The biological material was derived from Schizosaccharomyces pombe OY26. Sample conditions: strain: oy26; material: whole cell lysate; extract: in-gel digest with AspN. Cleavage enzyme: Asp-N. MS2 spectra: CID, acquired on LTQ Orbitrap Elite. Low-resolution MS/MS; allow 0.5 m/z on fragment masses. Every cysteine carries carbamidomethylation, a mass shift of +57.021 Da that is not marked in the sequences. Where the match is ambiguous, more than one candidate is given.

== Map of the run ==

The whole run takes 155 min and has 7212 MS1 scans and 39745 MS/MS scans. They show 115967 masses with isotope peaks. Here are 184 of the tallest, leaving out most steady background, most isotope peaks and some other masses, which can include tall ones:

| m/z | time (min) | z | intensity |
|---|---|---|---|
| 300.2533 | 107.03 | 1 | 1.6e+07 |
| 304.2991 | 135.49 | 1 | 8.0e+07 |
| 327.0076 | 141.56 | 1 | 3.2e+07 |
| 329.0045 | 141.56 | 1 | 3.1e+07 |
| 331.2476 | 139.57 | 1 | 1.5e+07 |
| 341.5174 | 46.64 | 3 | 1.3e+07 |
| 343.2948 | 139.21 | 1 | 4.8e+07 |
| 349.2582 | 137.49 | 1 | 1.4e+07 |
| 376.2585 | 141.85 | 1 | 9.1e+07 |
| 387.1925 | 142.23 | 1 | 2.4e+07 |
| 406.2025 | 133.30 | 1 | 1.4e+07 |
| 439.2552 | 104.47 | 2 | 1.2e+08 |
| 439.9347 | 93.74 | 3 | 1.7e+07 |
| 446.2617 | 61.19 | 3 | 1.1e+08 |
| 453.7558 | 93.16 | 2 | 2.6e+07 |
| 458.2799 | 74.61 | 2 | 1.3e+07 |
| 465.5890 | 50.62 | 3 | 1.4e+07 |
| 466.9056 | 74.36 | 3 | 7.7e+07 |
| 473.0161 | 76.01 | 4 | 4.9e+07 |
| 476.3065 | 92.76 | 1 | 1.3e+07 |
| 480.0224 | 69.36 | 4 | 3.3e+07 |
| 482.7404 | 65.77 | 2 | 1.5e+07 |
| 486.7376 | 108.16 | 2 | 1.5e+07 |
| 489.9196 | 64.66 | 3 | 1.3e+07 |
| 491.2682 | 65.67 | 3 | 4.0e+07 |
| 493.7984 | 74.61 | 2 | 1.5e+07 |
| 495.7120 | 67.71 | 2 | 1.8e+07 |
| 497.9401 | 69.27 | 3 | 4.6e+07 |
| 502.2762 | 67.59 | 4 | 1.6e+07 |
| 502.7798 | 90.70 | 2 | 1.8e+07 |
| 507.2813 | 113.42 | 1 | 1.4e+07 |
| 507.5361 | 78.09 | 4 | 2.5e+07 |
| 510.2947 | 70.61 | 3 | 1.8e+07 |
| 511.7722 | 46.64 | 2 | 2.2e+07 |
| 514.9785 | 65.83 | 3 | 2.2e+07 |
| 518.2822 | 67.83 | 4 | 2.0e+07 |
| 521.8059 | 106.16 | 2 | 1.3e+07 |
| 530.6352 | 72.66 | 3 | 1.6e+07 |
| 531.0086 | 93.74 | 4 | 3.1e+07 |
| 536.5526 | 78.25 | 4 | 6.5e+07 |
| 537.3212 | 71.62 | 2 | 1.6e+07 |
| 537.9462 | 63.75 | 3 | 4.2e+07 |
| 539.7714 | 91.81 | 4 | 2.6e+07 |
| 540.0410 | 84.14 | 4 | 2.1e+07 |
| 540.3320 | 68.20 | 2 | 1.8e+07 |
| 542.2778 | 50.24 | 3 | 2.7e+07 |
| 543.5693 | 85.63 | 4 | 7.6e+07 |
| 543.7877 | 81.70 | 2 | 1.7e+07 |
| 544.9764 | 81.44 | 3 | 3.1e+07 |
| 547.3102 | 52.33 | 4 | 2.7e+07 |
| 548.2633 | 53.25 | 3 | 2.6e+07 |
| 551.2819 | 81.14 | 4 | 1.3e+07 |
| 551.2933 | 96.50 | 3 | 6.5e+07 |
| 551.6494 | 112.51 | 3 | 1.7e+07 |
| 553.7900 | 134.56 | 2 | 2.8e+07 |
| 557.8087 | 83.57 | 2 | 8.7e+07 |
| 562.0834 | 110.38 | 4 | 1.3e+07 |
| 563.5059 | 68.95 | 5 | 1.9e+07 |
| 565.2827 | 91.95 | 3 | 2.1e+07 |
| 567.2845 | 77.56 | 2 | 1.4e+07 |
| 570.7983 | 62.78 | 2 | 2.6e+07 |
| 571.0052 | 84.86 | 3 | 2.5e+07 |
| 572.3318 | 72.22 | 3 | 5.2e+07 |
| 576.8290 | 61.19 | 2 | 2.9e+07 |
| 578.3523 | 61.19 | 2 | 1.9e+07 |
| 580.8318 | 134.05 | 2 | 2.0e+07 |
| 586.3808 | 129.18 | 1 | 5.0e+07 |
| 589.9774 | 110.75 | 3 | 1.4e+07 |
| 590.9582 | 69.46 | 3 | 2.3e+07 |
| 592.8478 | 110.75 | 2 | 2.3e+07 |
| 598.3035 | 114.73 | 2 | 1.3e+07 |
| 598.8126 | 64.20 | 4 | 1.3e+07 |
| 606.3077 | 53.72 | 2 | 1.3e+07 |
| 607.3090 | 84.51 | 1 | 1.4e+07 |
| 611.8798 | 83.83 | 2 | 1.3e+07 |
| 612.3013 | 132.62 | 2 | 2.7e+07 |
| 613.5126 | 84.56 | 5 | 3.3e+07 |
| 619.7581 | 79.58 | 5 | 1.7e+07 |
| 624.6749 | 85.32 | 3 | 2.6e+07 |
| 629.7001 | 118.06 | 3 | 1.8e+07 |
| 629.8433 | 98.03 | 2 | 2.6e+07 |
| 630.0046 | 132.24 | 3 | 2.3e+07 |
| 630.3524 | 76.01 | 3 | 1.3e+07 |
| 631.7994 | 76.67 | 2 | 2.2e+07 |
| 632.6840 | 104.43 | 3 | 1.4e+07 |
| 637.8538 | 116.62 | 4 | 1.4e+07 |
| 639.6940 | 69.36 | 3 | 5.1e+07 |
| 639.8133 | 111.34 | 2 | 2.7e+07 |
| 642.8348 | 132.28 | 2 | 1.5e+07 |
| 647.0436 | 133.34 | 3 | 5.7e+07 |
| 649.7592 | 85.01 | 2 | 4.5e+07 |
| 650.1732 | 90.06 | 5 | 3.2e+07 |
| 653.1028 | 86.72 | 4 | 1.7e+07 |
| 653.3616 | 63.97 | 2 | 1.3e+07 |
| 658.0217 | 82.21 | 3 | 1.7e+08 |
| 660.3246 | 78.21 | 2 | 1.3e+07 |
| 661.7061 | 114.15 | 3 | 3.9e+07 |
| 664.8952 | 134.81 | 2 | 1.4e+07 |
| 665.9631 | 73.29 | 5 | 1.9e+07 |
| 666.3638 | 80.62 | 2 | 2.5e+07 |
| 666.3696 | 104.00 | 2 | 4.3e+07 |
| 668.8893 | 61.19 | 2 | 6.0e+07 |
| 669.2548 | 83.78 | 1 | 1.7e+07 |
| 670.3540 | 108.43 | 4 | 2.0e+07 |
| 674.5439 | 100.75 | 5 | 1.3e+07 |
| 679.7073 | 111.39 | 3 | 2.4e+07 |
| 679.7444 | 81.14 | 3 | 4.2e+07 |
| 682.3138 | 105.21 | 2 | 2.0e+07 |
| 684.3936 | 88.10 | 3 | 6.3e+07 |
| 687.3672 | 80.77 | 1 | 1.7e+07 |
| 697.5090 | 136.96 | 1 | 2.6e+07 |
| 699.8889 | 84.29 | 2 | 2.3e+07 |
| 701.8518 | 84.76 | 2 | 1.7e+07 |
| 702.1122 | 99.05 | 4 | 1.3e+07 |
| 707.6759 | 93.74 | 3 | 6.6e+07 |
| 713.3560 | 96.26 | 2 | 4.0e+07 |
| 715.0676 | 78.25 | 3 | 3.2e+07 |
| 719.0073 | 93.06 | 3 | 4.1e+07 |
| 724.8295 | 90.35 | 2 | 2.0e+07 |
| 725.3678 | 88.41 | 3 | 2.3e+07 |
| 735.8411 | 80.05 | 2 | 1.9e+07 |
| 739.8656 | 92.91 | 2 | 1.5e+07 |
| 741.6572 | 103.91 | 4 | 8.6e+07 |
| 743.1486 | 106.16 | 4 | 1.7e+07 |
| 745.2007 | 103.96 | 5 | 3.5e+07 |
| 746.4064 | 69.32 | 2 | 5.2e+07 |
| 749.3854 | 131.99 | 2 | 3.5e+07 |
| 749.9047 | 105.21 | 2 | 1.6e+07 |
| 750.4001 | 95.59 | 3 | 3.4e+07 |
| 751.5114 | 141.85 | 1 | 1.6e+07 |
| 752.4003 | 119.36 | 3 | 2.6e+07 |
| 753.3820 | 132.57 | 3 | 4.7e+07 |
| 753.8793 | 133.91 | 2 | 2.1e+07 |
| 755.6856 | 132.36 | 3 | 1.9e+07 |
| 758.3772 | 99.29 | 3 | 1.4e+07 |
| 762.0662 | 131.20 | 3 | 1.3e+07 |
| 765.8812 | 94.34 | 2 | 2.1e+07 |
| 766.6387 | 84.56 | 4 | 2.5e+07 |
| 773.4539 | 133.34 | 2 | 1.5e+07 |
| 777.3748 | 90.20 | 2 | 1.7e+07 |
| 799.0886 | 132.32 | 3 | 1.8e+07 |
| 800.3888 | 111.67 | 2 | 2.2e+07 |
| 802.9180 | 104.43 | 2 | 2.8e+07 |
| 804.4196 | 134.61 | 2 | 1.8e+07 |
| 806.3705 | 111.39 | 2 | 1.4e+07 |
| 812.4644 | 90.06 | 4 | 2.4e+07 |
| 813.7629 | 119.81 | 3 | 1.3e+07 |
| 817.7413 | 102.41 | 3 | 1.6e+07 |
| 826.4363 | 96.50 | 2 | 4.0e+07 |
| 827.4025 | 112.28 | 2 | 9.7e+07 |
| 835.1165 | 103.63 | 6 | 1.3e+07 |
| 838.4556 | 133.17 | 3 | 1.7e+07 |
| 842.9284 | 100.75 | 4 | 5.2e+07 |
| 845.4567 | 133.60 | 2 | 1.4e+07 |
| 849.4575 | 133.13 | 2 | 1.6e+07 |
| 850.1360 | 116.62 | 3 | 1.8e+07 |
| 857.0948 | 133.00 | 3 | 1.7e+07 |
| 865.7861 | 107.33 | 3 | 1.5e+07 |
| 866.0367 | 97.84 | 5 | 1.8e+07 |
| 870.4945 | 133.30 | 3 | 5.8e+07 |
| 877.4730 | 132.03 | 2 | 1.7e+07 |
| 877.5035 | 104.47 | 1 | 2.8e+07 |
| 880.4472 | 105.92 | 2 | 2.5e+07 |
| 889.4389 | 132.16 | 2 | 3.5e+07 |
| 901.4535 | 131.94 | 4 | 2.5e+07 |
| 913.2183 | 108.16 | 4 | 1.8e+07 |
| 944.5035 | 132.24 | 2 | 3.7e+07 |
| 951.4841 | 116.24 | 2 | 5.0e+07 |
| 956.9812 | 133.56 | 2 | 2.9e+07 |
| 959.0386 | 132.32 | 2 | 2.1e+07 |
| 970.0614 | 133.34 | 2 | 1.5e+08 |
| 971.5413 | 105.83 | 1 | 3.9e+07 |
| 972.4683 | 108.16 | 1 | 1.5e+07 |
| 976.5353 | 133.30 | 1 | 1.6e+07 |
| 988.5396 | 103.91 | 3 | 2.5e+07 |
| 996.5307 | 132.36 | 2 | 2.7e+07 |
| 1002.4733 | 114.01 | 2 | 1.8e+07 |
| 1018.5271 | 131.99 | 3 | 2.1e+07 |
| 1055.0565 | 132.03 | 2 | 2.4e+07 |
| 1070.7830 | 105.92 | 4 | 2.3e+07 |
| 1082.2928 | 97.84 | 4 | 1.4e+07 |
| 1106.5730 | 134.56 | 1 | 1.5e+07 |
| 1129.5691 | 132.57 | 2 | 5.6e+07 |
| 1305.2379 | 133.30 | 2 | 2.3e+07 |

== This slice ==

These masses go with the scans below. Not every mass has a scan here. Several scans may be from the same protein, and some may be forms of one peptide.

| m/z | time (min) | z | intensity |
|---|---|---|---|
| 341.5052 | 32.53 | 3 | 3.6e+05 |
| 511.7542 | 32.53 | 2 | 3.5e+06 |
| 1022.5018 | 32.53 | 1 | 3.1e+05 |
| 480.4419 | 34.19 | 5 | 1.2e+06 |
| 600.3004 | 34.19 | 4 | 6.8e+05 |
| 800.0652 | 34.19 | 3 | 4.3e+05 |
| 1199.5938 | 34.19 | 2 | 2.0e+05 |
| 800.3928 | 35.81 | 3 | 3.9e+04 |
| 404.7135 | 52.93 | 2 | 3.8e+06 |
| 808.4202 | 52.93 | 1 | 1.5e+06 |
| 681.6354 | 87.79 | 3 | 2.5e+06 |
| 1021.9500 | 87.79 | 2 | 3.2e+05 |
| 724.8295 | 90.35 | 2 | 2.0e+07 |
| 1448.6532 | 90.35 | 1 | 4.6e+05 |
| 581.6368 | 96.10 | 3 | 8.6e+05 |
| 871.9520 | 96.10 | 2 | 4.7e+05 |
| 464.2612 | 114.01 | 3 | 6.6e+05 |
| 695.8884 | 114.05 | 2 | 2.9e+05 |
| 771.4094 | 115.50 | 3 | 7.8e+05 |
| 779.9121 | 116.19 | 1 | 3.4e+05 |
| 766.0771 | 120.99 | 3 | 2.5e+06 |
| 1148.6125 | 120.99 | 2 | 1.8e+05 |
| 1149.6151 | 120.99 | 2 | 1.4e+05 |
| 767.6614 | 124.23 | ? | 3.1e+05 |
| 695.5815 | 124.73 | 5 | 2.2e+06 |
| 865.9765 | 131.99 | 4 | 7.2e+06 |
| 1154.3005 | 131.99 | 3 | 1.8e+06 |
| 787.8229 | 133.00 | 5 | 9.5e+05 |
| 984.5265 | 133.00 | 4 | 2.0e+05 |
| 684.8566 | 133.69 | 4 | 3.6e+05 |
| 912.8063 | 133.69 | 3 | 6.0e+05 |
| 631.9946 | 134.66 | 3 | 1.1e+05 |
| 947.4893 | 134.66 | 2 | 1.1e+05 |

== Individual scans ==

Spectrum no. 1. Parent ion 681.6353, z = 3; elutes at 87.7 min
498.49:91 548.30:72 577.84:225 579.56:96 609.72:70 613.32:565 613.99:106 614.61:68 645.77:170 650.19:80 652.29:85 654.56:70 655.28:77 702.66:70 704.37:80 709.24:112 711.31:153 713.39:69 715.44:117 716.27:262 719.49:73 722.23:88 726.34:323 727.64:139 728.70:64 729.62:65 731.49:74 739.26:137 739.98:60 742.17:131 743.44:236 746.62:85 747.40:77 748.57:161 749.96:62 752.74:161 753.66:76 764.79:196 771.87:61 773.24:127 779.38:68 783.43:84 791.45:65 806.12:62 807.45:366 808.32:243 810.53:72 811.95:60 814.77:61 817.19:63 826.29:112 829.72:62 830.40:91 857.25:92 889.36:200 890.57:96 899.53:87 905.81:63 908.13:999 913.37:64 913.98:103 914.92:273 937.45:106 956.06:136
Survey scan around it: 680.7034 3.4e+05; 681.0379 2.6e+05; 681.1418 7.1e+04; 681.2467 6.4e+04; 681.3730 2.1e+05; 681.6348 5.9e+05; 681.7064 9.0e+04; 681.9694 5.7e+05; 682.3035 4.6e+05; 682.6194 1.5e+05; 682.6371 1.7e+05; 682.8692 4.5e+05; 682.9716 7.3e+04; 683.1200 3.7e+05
Annotation: 613.32 (y5+) | 726.34 (y6+ +L) | 889.36 (y7+ +Y) | 748.57 (y12++) | 826.29 (y13++ +R) | 908.13 (y14++ +Y) | 548.30 (b4+) | 711.31 (b5+ +Y) | 937.45 (b7+ +PE) | 577.84 (b9++ +GC) | 716.27 (b11++ +YL) | 773.24 (b12++ +D)
Putative peptide: DIYRYPEGCYLDIDHN
Confidence: 99%
From: NAD-dependent malic enzyme (mae2, P40375)

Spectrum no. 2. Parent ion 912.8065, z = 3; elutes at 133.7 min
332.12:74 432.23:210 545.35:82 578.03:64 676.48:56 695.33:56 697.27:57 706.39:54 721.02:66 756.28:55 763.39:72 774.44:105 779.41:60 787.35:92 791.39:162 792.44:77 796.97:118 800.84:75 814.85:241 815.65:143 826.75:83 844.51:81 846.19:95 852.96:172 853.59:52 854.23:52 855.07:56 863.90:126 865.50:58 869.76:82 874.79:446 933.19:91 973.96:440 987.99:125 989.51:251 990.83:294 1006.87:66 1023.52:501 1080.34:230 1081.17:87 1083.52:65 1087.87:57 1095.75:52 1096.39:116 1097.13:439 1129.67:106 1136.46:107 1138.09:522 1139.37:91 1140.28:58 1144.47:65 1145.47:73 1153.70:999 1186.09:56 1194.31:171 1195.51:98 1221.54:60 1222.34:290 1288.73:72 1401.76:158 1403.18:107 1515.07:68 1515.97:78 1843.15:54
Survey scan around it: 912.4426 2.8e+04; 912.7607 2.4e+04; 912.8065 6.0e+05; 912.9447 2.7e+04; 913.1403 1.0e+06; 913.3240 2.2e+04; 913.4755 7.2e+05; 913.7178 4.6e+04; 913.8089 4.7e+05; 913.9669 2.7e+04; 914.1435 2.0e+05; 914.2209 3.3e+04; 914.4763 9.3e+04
Annotation: 432.23 (y3+ +HFE) | 545.35 (y4+ +I) | 763.39 (y6+ +AF) | 989.51 (y8+ +PE) | 1136.46 (y9+ +F) | 852.96 (y14++) | 973.96 (y16++ +IK) | 1080.34 (y18++ +NV) | 1138.09 (y19++ +D) | 1194.31 (y20++ +L) | 791.39 (b7+) | 800.84 (b14++) | 987.99 (b17++ +FPE) | 1096.39 (b19++ +AF) | 1221.54 (b21++ +IH) | 814.85 (b21+++) | 863.90 (b22+++ +F) | 332.12 (b3-H2O+) | 774.44 (b7-NH3+) | 865.50 (b15-H2O++) | 874.79 (b15++ or y22+++) | 1023.52 (y17++ or b18++) | 792.44 (b7+ 13C)
Putative peptide: DSFLDNVIKAIREVFPEAFIHFE
Confidence: 99%
From: NAD-dependent malic enzyme (mae2, P40375)

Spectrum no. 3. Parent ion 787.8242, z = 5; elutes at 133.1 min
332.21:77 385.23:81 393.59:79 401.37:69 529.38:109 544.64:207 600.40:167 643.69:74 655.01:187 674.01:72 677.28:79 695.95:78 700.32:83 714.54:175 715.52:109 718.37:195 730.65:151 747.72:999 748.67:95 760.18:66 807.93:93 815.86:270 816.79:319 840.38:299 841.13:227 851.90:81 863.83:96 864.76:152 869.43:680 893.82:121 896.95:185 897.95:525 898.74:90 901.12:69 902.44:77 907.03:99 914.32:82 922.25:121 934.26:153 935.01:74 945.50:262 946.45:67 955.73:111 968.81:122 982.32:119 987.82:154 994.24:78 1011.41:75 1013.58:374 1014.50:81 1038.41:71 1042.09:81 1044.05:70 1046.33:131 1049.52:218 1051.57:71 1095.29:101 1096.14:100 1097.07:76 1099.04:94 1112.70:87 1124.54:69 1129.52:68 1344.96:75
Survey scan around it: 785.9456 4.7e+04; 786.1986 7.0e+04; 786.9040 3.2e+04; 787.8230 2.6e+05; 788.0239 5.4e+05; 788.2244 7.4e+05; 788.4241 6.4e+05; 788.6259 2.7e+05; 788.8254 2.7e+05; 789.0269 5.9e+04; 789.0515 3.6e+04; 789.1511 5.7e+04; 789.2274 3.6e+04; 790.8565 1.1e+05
Annotation: 401.37 (y3+ +RIL) | 529.38 (y4+ +K) | 600.40 (y5+ +A) | 714.54 (y6+ +N) | 393.59 (y7++ +A) | 955.73 (y9+ +GL) | 674.01 (y12++ +EDF) | 747.72 (y13++ +F) | 815.86 (y14++ +H) | 655.01 (y17+++ +AFI) | 1046.33 (y18++ +E) | 968.81 (y25+++) | 1011.41 (y26+++ +K) | 987.82 (b17++) | 1013.58 (b26+++) | 1112.70 (b29+++ +LAN) | 332.21 (b3-H2O+)
Putative peptide: DSFLDNVIKAIREVFPEAFIHFEDFGLANAKRIL
Confidence: 98%
From: NAD-dependent malic enzyme (mae2, P40375)

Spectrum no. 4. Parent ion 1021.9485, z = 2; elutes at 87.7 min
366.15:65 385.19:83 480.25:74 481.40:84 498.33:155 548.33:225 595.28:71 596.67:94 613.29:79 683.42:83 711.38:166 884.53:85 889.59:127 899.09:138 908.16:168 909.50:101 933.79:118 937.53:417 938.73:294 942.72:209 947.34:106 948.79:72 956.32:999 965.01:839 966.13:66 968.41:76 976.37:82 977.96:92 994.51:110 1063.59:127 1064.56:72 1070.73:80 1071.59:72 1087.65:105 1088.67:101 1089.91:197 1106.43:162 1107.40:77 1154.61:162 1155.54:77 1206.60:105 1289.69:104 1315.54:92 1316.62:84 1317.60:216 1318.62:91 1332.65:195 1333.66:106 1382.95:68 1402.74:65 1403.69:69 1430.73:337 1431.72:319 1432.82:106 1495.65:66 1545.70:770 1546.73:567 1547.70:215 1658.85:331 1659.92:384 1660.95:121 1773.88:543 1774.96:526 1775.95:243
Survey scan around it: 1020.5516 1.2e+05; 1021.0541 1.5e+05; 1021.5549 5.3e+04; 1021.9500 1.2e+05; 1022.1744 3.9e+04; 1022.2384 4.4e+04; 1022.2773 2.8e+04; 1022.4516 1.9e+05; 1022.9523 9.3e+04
Same neutral mass as scan 1, in a different charge state and at about the same time. Recurring here: scan 1's b4+, b5+, b7+, y5+, y7+ and y14++.
Annotation: 385.19 (y3+ +DHN) | 498.33 (y4+ +I) | 613.29 (y5+ +D) | 889.59 (y7+ +YL) | 1106.43 (y9+ +GC) | 1332.65 (y11+ +PE) | 1495.65 (y12+ +Y) | 908.16 (y14++ +YR) | 548.33 (b4+) | 711.38 (b5+ +Y) | 937.53 (b7+ +PE) | 994.51 (b8+ +G) | 1154.61 (b9+ +C) | 1317.60 (b10+ +Y) | 1430.73 (b11+ +L) | 1545.70 (b12+ +D) | 1658.85 (b13+ +I) | 1773.88 (b14+ +D) | 956.32 (b15++ +H) | 480.25 (y4-H2O+) | 595.28 (y5-H2O+) | 1315.54 (y11-NH3+) | 899.09 (y14-H2O++) | 683.42 (a5+) | 909.50 (a7+) | 1289.69 (a10+) | 1402.74 (a11+) | 1107.40 (y9+ 13C) | 1155.54 (b9+ 13C) | 1316.62 (y11-NH3+ 13C) | 1318.62 (b10+ 13C) | 1333.66 (y11+ 13C) | 1431.72 (b11+ 13C) | 1546.73 (b12+ 13C) | 1659.92 (b13+ 13C) | 1774.96 (b14+ 13C)
Putative peptide: DIYRYPEGCYLDIDHN
Confidence: 99%
From: NAD-dependent malic enzyme (mae2, P40375)

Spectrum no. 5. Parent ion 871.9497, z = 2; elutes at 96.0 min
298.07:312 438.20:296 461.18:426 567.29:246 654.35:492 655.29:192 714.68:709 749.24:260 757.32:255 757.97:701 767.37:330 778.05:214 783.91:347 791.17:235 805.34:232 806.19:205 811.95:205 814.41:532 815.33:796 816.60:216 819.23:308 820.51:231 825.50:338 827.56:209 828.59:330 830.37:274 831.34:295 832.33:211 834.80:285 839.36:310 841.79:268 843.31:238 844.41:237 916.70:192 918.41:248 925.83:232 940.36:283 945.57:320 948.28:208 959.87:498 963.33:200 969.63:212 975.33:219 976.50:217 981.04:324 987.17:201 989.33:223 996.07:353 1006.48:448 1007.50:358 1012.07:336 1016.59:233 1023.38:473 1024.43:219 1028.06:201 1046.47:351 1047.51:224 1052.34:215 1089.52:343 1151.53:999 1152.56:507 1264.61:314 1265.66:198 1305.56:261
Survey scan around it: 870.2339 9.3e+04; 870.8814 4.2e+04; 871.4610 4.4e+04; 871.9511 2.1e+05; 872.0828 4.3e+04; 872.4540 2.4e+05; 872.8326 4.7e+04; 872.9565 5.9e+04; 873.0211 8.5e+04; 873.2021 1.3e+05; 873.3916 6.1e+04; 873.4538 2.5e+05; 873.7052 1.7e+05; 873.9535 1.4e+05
Annotation: 438.20 (y4+) | 567.29 (y5+ +E) | 654.35 (y6+ +S) | 767.37 (y7+ +L) | 1023.38 (y9+ +QQ) | 1151.53 (y10+ +K) | 1264.61 (y11+ +I) | 757.97 (y13++ +SY) | 814.41 (y14++ +L) | 1089.52 (b9+) | 1305.56 (b11+ +SE) | 298.07 (b3-H2O+) | 461.18 (b4-H2O+) | 830.37 (b7-H2O+) | 831.34 (b7-NH3+) | 655.29 (y6+ 13C) | 1024.43 (y9+ 13C) | 1152.56 (y10+ 13C) | 1265.66 (y11+ 13C)
Putative peptide: DLSYIKQQLSEFGKS
Confidence: 99%
From: NAD-dependent malic enzyme (mae2, P40375)

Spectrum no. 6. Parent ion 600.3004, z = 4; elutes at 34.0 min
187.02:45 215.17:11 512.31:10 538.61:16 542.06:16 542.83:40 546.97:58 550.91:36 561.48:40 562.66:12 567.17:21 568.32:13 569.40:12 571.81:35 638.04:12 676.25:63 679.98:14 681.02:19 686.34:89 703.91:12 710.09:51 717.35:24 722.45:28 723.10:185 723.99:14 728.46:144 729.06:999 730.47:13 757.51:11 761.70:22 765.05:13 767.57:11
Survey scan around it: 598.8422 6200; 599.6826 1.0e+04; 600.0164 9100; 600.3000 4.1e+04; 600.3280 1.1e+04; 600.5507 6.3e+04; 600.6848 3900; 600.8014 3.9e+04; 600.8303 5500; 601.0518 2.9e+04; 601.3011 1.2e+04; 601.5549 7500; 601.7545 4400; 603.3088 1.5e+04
Annotation: 676.25 (y16+++) | 729.06 (y18+++ +GT) | 723.10 (y18-H2O+++ or y18-NH3+++)
Putative peptide: DVGTNNETHRKNHQYMGLRK
Confidence: 90%
From: NAD-dependent malic enzyme (mae2, P40375)

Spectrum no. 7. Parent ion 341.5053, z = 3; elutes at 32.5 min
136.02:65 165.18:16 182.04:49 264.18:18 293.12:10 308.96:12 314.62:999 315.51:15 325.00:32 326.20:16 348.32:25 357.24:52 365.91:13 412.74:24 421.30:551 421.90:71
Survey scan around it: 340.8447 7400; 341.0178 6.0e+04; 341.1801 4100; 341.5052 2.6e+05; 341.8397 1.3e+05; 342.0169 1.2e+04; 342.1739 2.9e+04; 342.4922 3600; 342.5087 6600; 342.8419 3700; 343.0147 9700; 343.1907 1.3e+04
Annotation: 182.04 (y1+ +Y) | 357.24 (b6++) | 421.30 (b7++ +Q) | 348.32 (b6-H2O++) | 136.02 (Y immonium)
Putative peptide: DRVRGEQY
Confidence: 95%
From: NAD-dependent malic enzyme (mae2, P40375)

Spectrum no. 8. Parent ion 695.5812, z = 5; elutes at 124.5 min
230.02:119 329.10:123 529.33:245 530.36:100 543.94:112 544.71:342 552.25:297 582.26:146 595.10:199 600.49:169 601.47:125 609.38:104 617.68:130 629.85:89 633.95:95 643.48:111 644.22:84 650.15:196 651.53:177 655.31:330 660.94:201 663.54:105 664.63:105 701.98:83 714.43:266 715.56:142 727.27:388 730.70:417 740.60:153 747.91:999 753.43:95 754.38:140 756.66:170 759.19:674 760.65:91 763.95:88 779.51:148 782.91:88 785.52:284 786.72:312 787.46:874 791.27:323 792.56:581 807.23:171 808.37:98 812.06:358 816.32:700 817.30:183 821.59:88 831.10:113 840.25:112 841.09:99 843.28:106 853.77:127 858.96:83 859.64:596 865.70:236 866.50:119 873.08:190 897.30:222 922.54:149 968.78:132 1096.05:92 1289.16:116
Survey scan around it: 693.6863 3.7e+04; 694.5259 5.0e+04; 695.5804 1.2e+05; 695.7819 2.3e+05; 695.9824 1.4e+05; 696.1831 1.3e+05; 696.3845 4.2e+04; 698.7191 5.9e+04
Annotation: 529.33 (y4+) | 600.49 (y5+ +A) | 714.43 (y6+ +N) | 785.52 (y7+ +A) | 812.06 (y21+++) | 968.78 (y25+++) | 230.02 (b2+ +DN) | 329.10 (b3+ +V) | 754.38 (b7+) | 643.48 (b11++) | 756.66 (b13++ +PE) | 865.70 (b15++ +AF) | 660.94 (b17+++ +IH) | 791.27 (b20+++ +FED) | 840.25 (b21+++ +F) | 552.25 (b5-H2O+ or y10++) | 582.26 (y15+++ or y5-H2O+) | 530.36 (y4+ 13C) | 715.56 (y6+ 13C)
Putative peptide: DNVIKAIREVFPEAFIHFEDFGLANAKRIL with an M+1 precursor
Confidence: 90%
Alternative assignments: DNVIKAIREVFPEAFIHFEDFGLAN[+0.9840]AKRIL (confidence 5%)
Either deamidation, or the instrument picked a heavier isotope.
From: NAD-dependent malic enzyme (mae2, P40375)

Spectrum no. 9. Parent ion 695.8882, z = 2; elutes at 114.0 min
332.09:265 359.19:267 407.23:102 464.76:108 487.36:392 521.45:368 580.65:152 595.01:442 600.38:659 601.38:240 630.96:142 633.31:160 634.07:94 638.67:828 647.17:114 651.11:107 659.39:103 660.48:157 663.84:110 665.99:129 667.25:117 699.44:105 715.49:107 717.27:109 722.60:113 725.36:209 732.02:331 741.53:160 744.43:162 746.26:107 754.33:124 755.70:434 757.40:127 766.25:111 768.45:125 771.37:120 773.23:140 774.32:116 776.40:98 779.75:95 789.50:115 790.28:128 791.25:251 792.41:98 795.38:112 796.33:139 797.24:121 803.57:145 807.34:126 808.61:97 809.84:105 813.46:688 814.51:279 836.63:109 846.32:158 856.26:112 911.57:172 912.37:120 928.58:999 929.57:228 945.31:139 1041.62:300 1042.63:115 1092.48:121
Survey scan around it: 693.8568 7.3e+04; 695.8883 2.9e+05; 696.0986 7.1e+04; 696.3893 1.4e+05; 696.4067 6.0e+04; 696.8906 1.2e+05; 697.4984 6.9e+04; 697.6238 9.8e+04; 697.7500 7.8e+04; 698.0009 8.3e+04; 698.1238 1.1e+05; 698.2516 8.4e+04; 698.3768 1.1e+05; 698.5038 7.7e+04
Relative to scan 2, the neutral mass is about 1345.64 Da lighter. The peaks in common include scan 2's b7+. Moved by the same mass, divided by the ion's charge: that scan's y18++ to 407.23 (y7++ here), y20++ to 521.45 (y9++ here).
Annotation: 359.19 (y3+ +AIR) | 487.36 (y4+ +K) | 600.38 (y5+ +I) | 699.44 (y6+ +V) | 813.46 (y7+ +N) | 407.23 (y7++) | 928.58 (y8+ +D) | 464.76 (y8++) | 1041.62 (y9+ +L) | 521.45 (y9++) | 595.01 (y10++ +F) | 638.67 (y11++ +S) | 791.25 (b7+) | 332.09 (b3-H2O+) | 773.23 (b7-H2O+) | 601.38 (y5+ 13C) | 792.41 (b7+ 13C) | 814.51 (y7+ 13C) | 929.57 (y8+ 13C) | 1042.63 (y9+ 13C)
Putative peptide: DSFLDNVIKAIR
Confidence: 99%
From: NAD-dependent malic enzyme (mae2, P40375)

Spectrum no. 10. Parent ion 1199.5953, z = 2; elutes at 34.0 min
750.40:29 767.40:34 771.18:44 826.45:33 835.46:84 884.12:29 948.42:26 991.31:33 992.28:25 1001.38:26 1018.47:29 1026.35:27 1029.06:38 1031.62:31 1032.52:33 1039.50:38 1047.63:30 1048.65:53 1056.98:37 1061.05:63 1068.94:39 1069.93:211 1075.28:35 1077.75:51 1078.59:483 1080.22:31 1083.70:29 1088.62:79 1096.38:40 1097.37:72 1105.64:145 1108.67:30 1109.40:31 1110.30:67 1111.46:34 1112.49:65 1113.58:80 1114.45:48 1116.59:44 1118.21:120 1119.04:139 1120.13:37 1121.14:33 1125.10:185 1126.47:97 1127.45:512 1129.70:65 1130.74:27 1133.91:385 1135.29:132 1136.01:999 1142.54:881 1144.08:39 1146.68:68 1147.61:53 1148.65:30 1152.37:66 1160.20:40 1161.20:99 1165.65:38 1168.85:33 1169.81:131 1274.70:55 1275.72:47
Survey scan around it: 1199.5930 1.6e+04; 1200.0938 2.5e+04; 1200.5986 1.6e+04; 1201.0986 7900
Annotation: 767.40 (y6+) | 1032.52 (y8+ +HQ) | 1146.68 (y9+ +N) | 1274.70 (y10+ +K) | 1142.54 (y19++) | 1126.47 (b19++) | 1147.61 (y9+ 13C) | 1275.72 (y10+ 13C)
Putative peptide: DVGTNNETHRKNHQYMGLRK
Confidence: 90%
From: NAD-dependent malic enzyme (mae2, P40375)

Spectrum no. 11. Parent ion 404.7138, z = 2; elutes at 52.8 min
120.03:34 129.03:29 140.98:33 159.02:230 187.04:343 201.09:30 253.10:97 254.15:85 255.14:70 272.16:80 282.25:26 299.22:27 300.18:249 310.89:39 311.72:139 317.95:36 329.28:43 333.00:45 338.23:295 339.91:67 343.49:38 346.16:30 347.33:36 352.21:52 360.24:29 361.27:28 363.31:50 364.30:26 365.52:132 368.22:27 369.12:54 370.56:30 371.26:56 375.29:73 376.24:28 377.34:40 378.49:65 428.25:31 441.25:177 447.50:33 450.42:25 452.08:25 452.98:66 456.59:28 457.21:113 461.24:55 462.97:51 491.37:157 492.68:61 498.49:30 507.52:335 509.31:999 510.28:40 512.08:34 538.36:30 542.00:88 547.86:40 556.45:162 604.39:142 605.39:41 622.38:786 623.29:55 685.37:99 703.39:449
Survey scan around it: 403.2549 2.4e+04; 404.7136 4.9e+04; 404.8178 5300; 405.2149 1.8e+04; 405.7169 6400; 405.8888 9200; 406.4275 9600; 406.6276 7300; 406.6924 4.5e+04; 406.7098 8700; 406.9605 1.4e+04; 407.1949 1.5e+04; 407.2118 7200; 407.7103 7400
Annotation: 253.10 (y2+ +FS) | 509.31 (y4+ +KQ) | 622.38 (y5+ +I) | 311.72 (y5++) | 187.04 (b2+ +DA) | 300.18 (b3+ +I) | 428.25 (b4+ +K) | 556.45 (b5+ +Q) | 703.39 (b6+ +F) | 491.37 (y4-H2O+) | 604.39 (y5-H2O+) | 338.23 (y6-H2O++) | 282.25 (b3-H2O+) | 538.36 (b5-H2O+) | 685.37 (b6-H2O+) | 159.02 (a2+) | 272.16 (a3+) | 120.03 (F immonium) | 510.28 (y4+ 13C) | 623.29 (y5+ 13C)
Putative peptide: DAIKQFS
Confidence: 99%
From: NAD-dependent malic enzyme (mae2, P40375)

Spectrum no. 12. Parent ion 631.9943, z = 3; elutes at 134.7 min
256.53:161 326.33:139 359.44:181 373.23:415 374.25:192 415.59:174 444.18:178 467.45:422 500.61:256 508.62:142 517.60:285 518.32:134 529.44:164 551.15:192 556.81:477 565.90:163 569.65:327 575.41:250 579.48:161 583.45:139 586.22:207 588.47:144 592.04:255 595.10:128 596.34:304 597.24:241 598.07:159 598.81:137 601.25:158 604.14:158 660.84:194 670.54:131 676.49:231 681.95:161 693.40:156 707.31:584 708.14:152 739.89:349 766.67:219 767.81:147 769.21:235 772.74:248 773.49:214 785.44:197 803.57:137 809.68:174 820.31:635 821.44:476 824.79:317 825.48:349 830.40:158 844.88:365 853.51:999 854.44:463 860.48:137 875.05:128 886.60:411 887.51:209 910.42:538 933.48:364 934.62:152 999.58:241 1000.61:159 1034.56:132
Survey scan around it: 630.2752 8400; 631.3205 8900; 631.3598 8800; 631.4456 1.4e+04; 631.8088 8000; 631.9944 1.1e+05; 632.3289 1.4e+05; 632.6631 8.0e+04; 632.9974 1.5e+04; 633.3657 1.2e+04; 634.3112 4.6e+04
Annotation: 529.44 (y6+) | 860.48 (y9+ +DSE) | 707.31 (b6+) | 820.31 (b7+ +I) | 933.48 (b8+ +I) | 1034.56 (b9+ +T) | 575.41 (b10++ +D) | 824.79 (b15++) | 853.51 (b16++ +G) | 910.42 (b17++ +I) | 708.14 (b6+ 13C) | 934.62 (b8+ 13C)
Putative peptide: DSVEYIIITDSEGILGIG
Confidence: 90%
From: NAD-dependent malic enzyme (mae2, P40375)

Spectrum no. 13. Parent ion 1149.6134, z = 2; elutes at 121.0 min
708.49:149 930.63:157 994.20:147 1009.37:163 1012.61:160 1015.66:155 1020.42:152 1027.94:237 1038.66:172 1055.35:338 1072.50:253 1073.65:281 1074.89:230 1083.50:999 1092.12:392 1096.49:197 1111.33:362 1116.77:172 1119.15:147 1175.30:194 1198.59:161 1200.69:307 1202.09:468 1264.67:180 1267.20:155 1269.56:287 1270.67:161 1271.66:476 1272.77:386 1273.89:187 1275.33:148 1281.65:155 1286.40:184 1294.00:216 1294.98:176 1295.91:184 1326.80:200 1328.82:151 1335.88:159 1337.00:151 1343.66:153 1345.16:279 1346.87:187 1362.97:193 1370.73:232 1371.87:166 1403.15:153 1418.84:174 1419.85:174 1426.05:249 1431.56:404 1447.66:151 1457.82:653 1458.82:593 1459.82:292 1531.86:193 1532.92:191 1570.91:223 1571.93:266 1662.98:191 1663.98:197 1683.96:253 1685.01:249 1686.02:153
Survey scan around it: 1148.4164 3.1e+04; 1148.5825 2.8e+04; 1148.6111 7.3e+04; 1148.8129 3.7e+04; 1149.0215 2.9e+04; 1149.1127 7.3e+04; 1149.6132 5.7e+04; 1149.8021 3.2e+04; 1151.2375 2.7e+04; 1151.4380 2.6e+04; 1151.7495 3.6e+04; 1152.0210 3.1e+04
Annotation: 1015.66 (y9+) | 1072.50 (y10+ +G) | 1200.69 (y11+ +K) | 1271.66 (y12+ +A) | 1370.73 (y13+ +V) | 1457.82 (y14+ +S) | 1570.91 (y15+ +I) | 1683.96 (y16+ +L) | 1096.49 (b12+) | 1281.65 (b14+ +KG) | 1418.84 (b15+ +H) | 1531.86 (b16+ +L) | 1662.98 (b17+ +M) | 708.49 (b8-H2O+) | 1264.67 (b14-NH3+) | 1272.77 (y12+ 13C) | 1371.87 (y13+ 13C) | 1419.85 (b15+ 13C) | 1458.82 (y14+ 13C) | 1532.92 (b16+ 13C) | 1571.93 (y15+ 13C) | 1663.98 (b17+ 13C) | 1685.01 (y16+ 13C)
Putative peptide: DQGVGGVLISVAKGHLMTLCAGL with an M+2 precursor
Confidence: 99%
From: NAD-dependent malic enzyme (mae2, P40375)

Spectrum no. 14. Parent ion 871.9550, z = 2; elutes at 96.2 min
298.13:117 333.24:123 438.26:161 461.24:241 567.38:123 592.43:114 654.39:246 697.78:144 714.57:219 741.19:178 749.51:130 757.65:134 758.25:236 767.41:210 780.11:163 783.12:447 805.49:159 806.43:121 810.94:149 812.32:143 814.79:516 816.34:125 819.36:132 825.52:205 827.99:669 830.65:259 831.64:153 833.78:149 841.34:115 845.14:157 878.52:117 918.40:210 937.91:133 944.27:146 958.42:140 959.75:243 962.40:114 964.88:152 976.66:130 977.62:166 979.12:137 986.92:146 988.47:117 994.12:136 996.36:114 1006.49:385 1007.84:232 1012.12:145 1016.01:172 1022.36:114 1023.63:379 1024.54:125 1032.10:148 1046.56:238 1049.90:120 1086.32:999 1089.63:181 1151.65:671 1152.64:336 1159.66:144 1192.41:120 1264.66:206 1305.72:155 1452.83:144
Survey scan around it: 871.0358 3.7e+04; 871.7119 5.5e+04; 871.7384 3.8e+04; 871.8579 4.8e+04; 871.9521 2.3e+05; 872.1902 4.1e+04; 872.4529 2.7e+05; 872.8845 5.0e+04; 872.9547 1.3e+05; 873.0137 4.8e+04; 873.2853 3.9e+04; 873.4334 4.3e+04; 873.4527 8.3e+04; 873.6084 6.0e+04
The same precursor as scan 5 and at about the same time. The peaks in common include that scan's y4+, y5+, y6+, y7+, y9+, y10+, y11+ and y14++.
Annotation: 438.26 (y4+) | 567.38 (y5+ +E) | 654.39 (y6+ +S) | 767.41 (y7+ +L) | 1023.63 (y9+ +QQ) | 1151.65 (y10+ +K) | 1264.66 (y11+ +I) | 714.57 (y12++ +Y) | 814.79 (y14++ +LS) | 592.43 (b5+) | 976.66 (b8+ +KQQ) | 1089.63 (b9+ +L) | 1305.72 (b11+ +SE) | 1452.83 (b12+ +F) | 1006.49 (y9-NH3+) | 298.13 (b3-H2O+) | 461.24 (b4-H2O+) | 1159.66 (b10-NH3+) | 1024.54 (y9+ 13C) | 1152.64 (y10+ 13C)
Putative peptide: DLSYIKQQLSEFGKS
Confidence: 99%
From: NAD-dependent malic enzyme (mae2, P40375)

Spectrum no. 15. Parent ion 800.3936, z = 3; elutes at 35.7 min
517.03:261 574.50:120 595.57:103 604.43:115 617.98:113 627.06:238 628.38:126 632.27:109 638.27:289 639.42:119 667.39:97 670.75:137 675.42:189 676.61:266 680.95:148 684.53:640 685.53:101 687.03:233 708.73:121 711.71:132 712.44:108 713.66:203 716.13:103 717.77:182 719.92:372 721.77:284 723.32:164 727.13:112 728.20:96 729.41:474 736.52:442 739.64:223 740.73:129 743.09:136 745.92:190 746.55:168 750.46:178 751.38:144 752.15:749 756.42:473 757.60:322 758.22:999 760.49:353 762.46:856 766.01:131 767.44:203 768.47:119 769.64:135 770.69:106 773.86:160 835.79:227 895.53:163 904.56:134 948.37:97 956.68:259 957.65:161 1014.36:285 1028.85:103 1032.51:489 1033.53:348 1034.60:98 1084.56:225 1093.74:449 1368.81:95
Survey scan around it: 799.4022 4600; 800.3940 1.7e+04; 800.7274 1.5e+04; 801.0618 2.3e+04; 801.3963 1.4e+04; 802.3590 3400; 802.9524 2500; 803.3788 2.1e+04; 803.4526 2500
Annotation: 604.43 (y5+) | 767.44 (y6+ +Y) | 895.53 (y7+ +Q) | 1032.51 (y8+ +H) | 574.50 (y9++ +N[+0.9840]) | 835.79 (y13++) | 676.61 (y16+++ +NNE) | 729.41 (y18+++ +GT) | 762.46 (y19+++ +V) | 627.06 (b11++) | 684.53 (b12++ +N[+0.9840]) | 617.98 (b11-H2O++) | 675.42 (b12-H2O++) | 768.47 (y6+ 13C) | 1033.53 (y8+ 13C)
Putative peptide: DVGTNNETHRKN[+0.9840]HQYMGLRK
Confidence: 65%
Alternative assignments: DVGTNNETHR[+0.9840]KNHQYMGLRK (confidence 15%); DVGTNNETHRKNHQ[+0.9840]YMGLRK (confidence 10%)
Positional isomers that this scan does not fully resolve.
From: NAD-dependent malic enzyme (mae2, P40375)

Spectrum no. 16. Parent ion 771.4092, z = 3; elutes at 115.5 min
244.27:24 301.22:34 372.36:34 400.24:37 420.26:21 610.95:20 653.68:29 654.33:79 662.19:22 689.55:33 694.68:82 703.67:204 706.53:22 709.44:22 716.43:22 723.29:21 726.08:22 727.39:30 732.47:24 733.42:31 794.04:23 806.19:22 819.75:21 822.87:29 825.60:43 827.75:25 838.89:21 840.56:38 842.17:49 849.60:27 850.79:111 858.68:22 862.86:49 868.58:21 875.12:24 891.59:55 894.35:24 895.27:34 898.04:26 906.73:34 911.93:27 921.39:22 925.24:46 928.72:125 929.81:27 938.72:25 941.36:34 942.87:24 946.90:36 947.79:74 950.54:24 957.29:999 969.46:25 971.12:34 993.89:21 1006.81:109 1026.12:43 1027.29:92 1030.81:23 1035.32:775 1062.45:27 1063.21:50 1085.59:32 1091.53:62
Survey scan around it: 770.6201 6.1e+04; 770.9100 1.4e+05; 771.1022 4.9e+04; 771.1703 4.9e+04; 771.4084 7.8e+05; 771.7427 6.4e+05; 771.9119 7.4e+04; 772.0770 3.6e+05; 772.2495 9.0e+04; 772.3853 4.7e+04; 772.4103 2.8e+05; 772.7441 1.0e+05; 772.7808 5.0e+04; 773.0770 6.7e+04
Annotation: 420.26 (y4+) | 894.35 (y8+) | 794.04 (y15++) | 850.79 (y16++ +L) | 928.72 (y18++ +GV) | 957.29 (y19++ +G) | 1006.81 (y20++ +V) | 1035.32 (y21++ +G) | 301.22 (b3+ +DQG) | 400.24 (b4+ +V) | 1027.29 (b20++)
Putative peptide: DQGVGGVLISVAKGHLM[+15.9949]TLCAGL
Confidence: 99%
From: NAD-dependent malic enzyme (mae2, P40375)

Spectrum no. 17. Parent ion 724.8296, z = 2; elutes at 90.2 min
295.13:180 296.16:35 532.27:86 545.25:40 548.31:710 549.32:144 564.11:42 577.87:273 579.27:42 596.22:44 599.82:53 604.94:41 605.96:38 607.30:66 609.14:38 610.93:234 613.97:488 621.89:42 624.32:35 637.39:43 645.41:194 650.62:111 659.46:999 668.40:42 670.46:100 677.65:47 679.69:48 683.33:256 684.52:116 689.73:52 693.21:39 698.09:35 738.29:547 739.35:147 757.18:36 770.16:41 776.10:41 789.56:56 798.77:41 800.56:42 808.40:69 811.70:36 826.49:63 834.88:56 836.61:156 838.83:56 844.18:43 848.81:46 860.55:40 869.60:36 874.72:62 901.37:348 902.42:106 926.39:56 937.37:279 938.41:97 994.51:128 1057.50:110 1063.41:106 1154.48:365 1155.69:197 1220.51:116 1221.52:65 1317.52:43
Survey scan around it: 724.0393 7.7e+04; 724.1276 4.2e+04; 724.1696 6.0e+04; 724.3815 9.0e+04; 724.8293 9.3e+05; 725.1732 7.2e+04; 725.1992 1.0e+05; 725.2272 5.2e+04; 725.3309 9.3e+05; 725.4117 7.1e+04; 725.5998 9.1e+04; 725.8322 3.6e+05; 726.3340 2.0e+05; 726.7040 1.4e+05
Against scan 4, this peptide measures about 594.24 Da lighter. Shared peaks include that scan's b4+, b7+, b8+, b9+ and b10+. Shifted by that mass, divided by the ion's charge: scan 4's b15++ to 659.46 (b10++ here), y7+ to 295.13 (y2+ here), y11+ to 738.29 (y6+ here), y12+ to 901.37 (y7+ here), y14++ to 610.93 (y9++ here).
Annotation: 295.13 (y2+ +YL) | 738.29 (y6+) | 901.37 (y7+ +Y) | 1057.50 (y8+ +R) | 1220.51 (y9+ +Y) | 610.93 (y9++) | 548.31 (b4+) | 808.40 (b6+ +YP) | 937.37 (b7+ +E) | 994.51 (b8+ +G) | 1154.48 (b9+ +C) | 577.87 (b9++) | 1317.52 (b10+ +Y) | 659.46 (b10++) | 683.33 (a5+) | 549.32 (b4+ 13C) | 739.35 (y6+ 13C) | 902.42 (y7+ 13C) | 938.41 (b7+ 13C) | 1221.52 (y9+ 13C)
Putative peptide: DIYRYPEGCYL
Confidence: 99%
From: NAD-dependent malic enzyme (mae2, P40375)

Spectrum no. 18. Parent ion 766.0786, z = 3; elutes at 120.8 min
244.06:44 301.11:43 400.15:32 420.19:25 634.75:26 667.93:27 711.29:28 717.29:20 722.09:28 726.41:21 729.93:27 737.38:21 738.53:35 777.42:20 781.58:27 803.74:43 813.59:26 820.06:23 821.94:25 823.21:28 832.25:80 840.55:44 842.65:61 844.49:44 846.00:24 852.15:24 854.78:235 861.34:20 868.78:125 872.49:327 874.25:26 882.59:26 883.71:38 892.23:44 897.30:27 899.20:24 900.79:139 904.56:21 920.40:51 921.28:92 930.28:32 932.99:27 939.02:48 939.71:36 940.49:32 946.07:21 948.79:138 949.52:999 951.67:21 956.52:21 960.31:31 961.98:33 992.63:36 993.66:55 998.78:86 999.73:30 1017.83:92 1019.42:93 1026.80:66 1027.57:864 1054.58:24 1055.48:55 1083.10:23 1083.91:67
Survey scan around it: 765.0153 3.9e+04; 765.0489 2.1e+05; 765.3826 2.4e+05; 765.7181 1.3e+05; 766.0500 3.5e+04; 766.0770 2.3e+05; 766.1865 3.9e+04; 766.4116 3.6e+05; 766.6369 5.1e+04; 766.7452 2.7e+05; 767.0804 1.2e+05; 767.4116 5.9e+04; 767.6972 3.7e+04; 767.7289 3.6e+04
Relative to scan 16, the neutral mass is about 15.99 Da lighter. Recurring here: that scan's b3+, b4+ and y4+. Shifted by that mass, divided by the ion's charge: that scan's b20++ to 1019.42, y16++ to 842.65, y19++ to 949.52, y20++ to 998.78, y21++ to 1027.57.
Annotation: 420.19 (y4+) | 842.65 (y16++) | 892.23 (y17++ +V) | 949.52 (y19++ +GG) | 998.78 (y20++ +V) | 1027.57 (y21++ +G) | 244.06 (b2+ +DQ) | 301.11 (b3+ +G) | 400.15 (b4+ +V) | 726.41 (b8+) | 832.25 (b17++) | 882.59 (b18++ +T) | 939.02 (b19++ +L) | 1019.42 (b20++ +C)
Putative peptide: DQGVGGVLISVAKGHLMTLCAGL
Confidence: 99%
From: NAD-dependent malic enzyme (mae2, P40375)

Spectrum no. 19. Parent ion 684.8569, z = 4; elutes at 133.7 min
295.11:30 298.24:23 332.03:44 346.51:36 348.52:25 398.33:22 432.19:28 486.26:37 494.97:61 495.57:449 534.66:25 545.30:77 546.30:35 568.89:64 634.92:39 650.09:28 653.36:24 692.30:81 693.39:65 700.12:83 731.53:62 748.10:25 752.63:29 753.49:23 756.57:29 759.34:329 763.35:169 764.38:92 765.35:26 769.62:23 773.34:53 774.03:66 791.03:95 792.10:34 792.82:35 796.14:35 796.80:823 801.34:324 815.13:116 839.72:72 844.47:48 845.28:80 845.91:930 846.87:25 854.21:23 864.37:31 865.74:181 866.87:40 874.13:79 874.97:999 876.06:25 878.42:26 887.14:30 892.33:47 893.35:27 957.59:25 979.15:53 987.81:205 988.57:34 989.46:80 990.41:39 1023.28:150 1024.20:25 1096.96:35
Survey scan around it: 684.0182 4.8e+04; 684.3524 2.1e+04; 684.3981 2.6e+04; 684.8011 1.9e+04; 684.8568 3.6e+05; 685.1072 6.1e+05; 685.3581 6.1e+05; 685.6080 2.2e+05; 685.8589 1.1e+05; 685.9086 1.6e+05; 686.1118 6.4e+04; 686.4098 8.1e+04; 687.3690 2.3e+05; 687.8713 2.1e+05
Same neutral mass as scan 2, in a different charge state and at about the same time. The peaks in common include scan 2's b14++, b17++, b21+++, y3+, y4+, y6+ and y8+.
Annotation: 295.11 (y2+ +FE) | 432.19 (y3+ +H) | 545.30 (y4+ +I) | 763.35 (y6+ +AF) | 892.33 (y7+ +E) | 989.46 (y8+ +P) | 796.80 (y20+++) | 845.91 (y21+++ +F) | 801.34 (b14++) | 874.97 (b15++ +F) | 987.81 (b17++ +PE) | 815.13 (b21+++) | 773.34 (b7-H2O+) | 865.74 (b15-H2O++) | 495.57 (y8++ or b13-H2O+++) | 692.30 (y5+ or b6+) | 1023.28 (y17++ or b18++) | 546.30 (y4+ 13C) | 764.38 (y6+ 13C) | 893.35 (y7+ 13C) | 990.41 (y8+ 13C)
Putative peptide: DSFLDNVIKAIREVFPEAFIHFE
Confidence: 99%
From: NAD-dependent malic enzyme (mae2, P40375)

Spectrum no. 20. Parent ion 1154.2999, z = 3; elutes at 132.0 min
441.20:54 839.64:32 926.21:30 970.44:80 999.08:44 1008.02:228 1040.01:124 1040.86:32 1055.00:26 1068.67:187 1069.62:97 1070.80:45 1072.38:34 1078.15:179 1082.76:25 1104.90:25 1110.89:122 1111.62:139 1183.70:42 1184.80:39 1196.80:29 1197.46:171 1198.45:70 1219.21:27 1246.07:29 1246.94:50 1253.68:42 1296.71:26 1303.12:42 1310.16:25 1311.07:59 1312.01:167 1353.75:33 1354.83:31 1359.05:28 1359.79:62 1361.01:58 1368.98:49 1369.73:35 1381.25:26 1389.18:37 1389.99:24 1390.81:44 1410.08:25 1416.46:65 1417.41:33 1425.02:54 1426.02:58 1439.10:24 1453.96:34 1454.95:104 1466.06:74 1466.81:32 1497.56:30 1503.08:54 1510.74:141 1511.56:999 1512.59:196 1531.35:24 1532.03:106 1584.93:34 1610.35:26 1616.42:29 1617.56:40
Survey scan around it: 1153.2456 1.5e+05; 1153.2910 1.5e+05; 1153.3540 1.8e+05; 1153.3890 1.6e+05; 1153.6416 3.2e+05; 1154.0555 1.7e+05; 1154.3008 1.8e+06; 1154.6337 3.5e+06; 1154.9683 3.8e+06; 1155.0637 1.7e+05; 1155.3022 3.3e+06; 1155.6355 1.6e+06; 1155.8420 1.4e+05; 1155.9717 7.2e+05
Annotation: 1068.67 (y9+) | 1183.70 (y10+ +D) | 1296.71 (y11+ +L) | 1353.75 (y12+ +G) | 1584.93 (y14+ +CA) | 1312.01 (y24++) | 1503.08 (y28++) | 1531.35 (y29++ +G) | 1532.03 (b16+) | 1197.46 (b24++) | 1510.74 (b29++) | 1008.02 (b29+++) | 1040.01 (b30+++ +P) | 1110.89 (b32+++ or y20-NH3++) | 1069.62 (y9+ 13C) | 1184.80 (y10+ 13C) | 1354.83 (y12+ 13C)
Putative peptide: DQGVGGVLISVAKGHLMTLCAGLDPNRFLPIVL
Confidence: 90%
From: NAD-dependent malic enzyme (mae2, P40375)

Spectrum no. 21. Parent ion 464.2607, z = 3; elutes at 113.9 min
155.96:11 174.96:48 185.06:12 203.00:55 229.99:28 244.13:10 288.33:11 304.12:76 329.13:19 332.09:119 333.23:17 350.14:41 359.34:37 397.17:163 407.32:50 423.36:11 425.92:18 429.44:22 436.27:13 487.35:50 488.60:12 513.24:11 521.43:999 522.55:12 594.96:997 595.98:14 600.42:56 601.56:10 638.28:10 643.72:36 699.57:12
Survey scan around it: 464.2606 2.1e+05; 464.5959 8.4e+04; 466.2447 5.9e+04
The same neutral mass as scan 9, at another charge and at about the same time. Recurring here: that scan's y3+, y4+, y5+, y7++, y9++ and y10++.
Annotation: 359.34 (y3+ +AIR) | 487.35 (y4+ +K) | 600.42 (y5+ +I) | 407.32 (y7++ +NV) | 521.43 (y9++ +LD) | 594.96 (y10++ +F) | 397.17 (y10+++) | 203.00 (b2+ +DS) | 350.14 (b3+ +F) | 332.09 (b3-H2O+) | 601.56 (y5+ 13C)
Putative peptide: DSFLDNVIKAIR
Confidence: 99%
From: NAD-dependent malic enzyme (mae2, P40375)

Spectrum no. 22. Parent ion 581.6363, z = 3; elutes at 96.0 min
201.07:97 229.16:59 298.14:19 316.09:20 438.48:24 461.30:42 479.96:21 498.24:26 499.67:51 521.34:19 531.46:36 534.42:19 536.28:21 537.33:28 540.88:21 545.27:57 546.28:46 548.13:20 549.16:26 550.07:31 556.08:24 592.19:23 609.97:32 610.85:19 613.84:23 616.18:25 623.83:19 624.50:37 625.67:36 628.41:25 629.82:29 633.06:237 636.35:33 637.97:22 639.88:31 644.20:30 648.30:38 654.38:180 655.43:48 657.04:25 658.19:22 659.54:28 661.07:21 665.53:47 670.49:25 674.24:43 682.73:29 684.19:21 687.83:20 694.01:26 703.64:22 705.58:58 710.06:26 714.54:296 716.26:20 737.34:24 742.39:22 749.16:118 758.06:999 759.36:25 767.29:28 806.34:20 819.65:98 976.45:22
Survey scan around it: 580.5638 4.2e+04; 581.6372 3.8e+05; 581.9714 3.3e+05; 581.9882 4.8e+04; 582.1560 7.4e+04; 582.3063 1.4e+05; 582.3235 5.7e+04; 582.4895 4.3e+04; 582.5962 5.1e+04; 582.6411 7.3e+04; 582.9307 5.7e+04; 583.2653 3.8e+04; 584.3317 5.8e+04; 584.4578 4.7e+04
Same neutral mass as scan 5, in a different charge state and at about the same time. Shared peaks include scan 5's y6+, y7+ and y13++.
Annotation: 654.38 (y6+) | 767.29 (y7+ +L) | 633.06 (y11++) | 714.54 (y12++ +Y) | 758.06 (y13++ +S) | 229.16 (b2+ +DL) | 316.09 (b3+ +S) | 592.19 (b5+ +YI) | 976.45 (b8+ +KQQ) | 819.65 (b14++) | 636.35 (y6-H2O+) | 749.16 (y13-H2O++) | 201.07 (a2+) | 655.43 (y6+ 13C)
Putative peptide: DLSYIKQQLSEFGKS
Confidence: 99%
From: NAD-dependent malic enzyme (mae2, P40375)

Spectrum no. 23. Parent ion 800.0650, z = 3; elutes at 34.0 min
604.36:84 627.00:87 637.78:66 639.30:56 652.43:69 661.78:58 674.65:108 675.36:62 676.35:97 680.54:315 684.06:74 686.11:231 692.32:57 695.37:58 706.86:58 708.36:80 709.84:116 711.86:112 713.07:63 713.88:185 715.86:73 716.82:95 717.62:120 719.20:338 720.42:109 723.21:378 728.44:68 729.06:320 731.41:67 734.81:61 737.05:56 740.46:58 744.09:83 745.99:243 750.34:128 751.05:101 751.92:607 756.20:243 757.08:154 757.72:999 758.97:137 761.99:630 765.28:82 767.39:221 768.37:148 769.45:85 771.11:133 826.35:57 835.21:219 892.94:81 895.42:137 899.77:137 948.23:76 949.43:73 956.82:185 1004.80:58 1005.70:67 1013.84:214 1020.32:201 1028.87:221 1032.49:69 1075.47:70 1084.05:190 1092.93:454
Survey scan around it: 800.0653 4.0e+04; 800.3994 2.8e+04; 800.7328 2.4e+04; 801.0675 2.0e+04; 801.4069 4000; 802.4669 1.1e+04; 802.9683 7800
Annotation: 604.36 (y5+) | 767.39 (y6+ +Y) | 895.42 (y7+ +Q) | 1032.49 (y8+ +H) | 715.86 (y11++ +RKN) | 835.21 (y13++ +TH) | 899.77 (y14++ +E) | 956.82 (y15++ +N) | 1013.84 (y16++ +N) | 1092.93 (y18++ +GT) | 729.06 (y18+++) | 761.99 (y19+++ +V) | 627.00 (b11++) | 684.06 (b12++ +N)
Putative peptide: DVGTNNETHRKNHQYMGLRK
Confidence: 99%
From: NAD-dependent malic enzyme (mae2, P40375)

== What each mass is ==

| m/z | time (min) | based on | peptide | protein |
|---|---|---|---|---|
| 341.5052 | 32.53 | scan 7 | DRVRGEQY | mae2 |
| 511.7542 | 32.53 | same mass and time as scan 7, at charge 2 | DRVRGEQY | mae2 |
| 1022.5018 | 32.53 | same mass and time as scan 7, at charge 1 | DRVRGEQY | mae2 |
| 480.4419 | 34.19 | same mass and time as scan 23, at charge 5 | DVGTNNETHRKNHQYMGLRK | mae2 |
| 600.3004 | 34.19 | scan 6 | DVGTNNETHRKNHQYMGLRK | mae2 |
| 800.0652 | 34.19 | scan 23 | DVGTNNETHRKNHQYMGLRK | mae2 |
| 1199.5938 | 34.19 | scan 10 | DVGTNNETHRKNHQYMGLRK | mae2 |
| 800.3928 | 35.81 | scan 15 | DVGTNNETHRKN[+0.9840]HQYMGLRK (site uncertain) | mae2 |
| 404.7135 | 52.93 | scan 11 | DAIKQFS | mae2 |
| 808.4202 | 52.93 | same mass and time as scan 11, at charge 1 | DAIKQFS | mae2 |
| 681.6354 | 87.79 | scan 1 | DIYRYPEGCYLDIDHN | mae2 |
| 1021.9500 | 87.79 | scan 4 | DIYRYPEGCYLDIDHN | mae2 |
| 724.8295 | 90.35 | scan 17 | DIYRYPEGCYL | mae2 |
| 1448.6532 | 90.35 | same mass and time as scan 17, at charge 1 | DIYRYPEGCYL | mae2 |
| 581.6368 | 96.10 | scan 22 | DLSYIKQQLSEFGKS | mae2 |
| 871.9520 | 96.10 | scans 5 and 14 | DLSYIKQQLSEFGKS | mae2 |
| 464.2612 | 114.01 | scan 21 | DSFLDNVIKAIR | mae2 |
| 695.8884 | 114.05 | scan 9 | DSFLDNVIKAIR | mae2 |
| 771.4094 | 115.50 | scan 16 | DQGVGGVLISVAKGHLM[+15.9949]TLCAGL | mae2 |
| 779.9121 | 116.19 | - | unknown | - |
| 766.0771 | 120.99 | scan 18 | DQGVGGVLISVAKGHLMTLCAGL | mae2 |
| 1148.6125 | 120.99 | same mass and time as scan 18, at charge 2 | DQGVGGVLISVAKGHLMTLCAGL | mae2 |
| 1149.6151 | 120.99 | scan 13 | DQGVGGVLISVAKGHLMTLCAGL with an M+2 precursor | mae2 |
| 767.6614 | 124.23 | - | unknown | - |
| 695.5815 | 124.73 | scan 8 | DNVIKAIREVFPEAFIHFEDFGLANAKRIL with an M+1 precursor | mae2 |
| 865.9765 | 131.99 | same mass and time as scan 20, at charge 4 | DQGVGGVLISVAKGHLMTLCAGLDPNRFLPIVL | mae2 |
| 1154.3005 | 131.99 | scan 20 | DQGVGGVLISVAKGHLMTLCAGLDPNRFLPIVL | mae2 |
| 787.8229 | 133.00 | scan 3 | DSFLDNVIKAIREVFPEAFIHFEDFGLANAKRIL | mae2 |
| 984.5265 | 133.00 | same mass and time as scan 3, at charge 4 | DSFLDNVIKAIREVFPEAFIHFEDFGLANAKRIL | mae2 |
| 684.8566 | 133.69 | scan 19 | DSFLDNVIKAIREVFPEAFIHFE | mae2 |
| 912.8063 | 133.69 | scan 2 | DSFLDNVIKAIREVFPEAFIHFE | mae2 |
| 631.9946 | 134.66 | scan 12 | DSVEYIIITDSEGILGIG | mae2 |
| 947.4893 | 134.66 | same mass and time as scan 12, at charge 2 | DSVEYIIITDSEGILGIG | mae2 |

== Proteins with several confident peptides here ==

- Scans 1, 2, 3, 4, 5, 6, 7, 8, 9, 10, 11, 12, 13, 14, 15, 16, 17, 18, 19, 20, 21, 22 and 23: 13 peptides of NAD-dependent malic enzyme (mae2, P40375). These scans cover residues 109-259 of its 565 residues.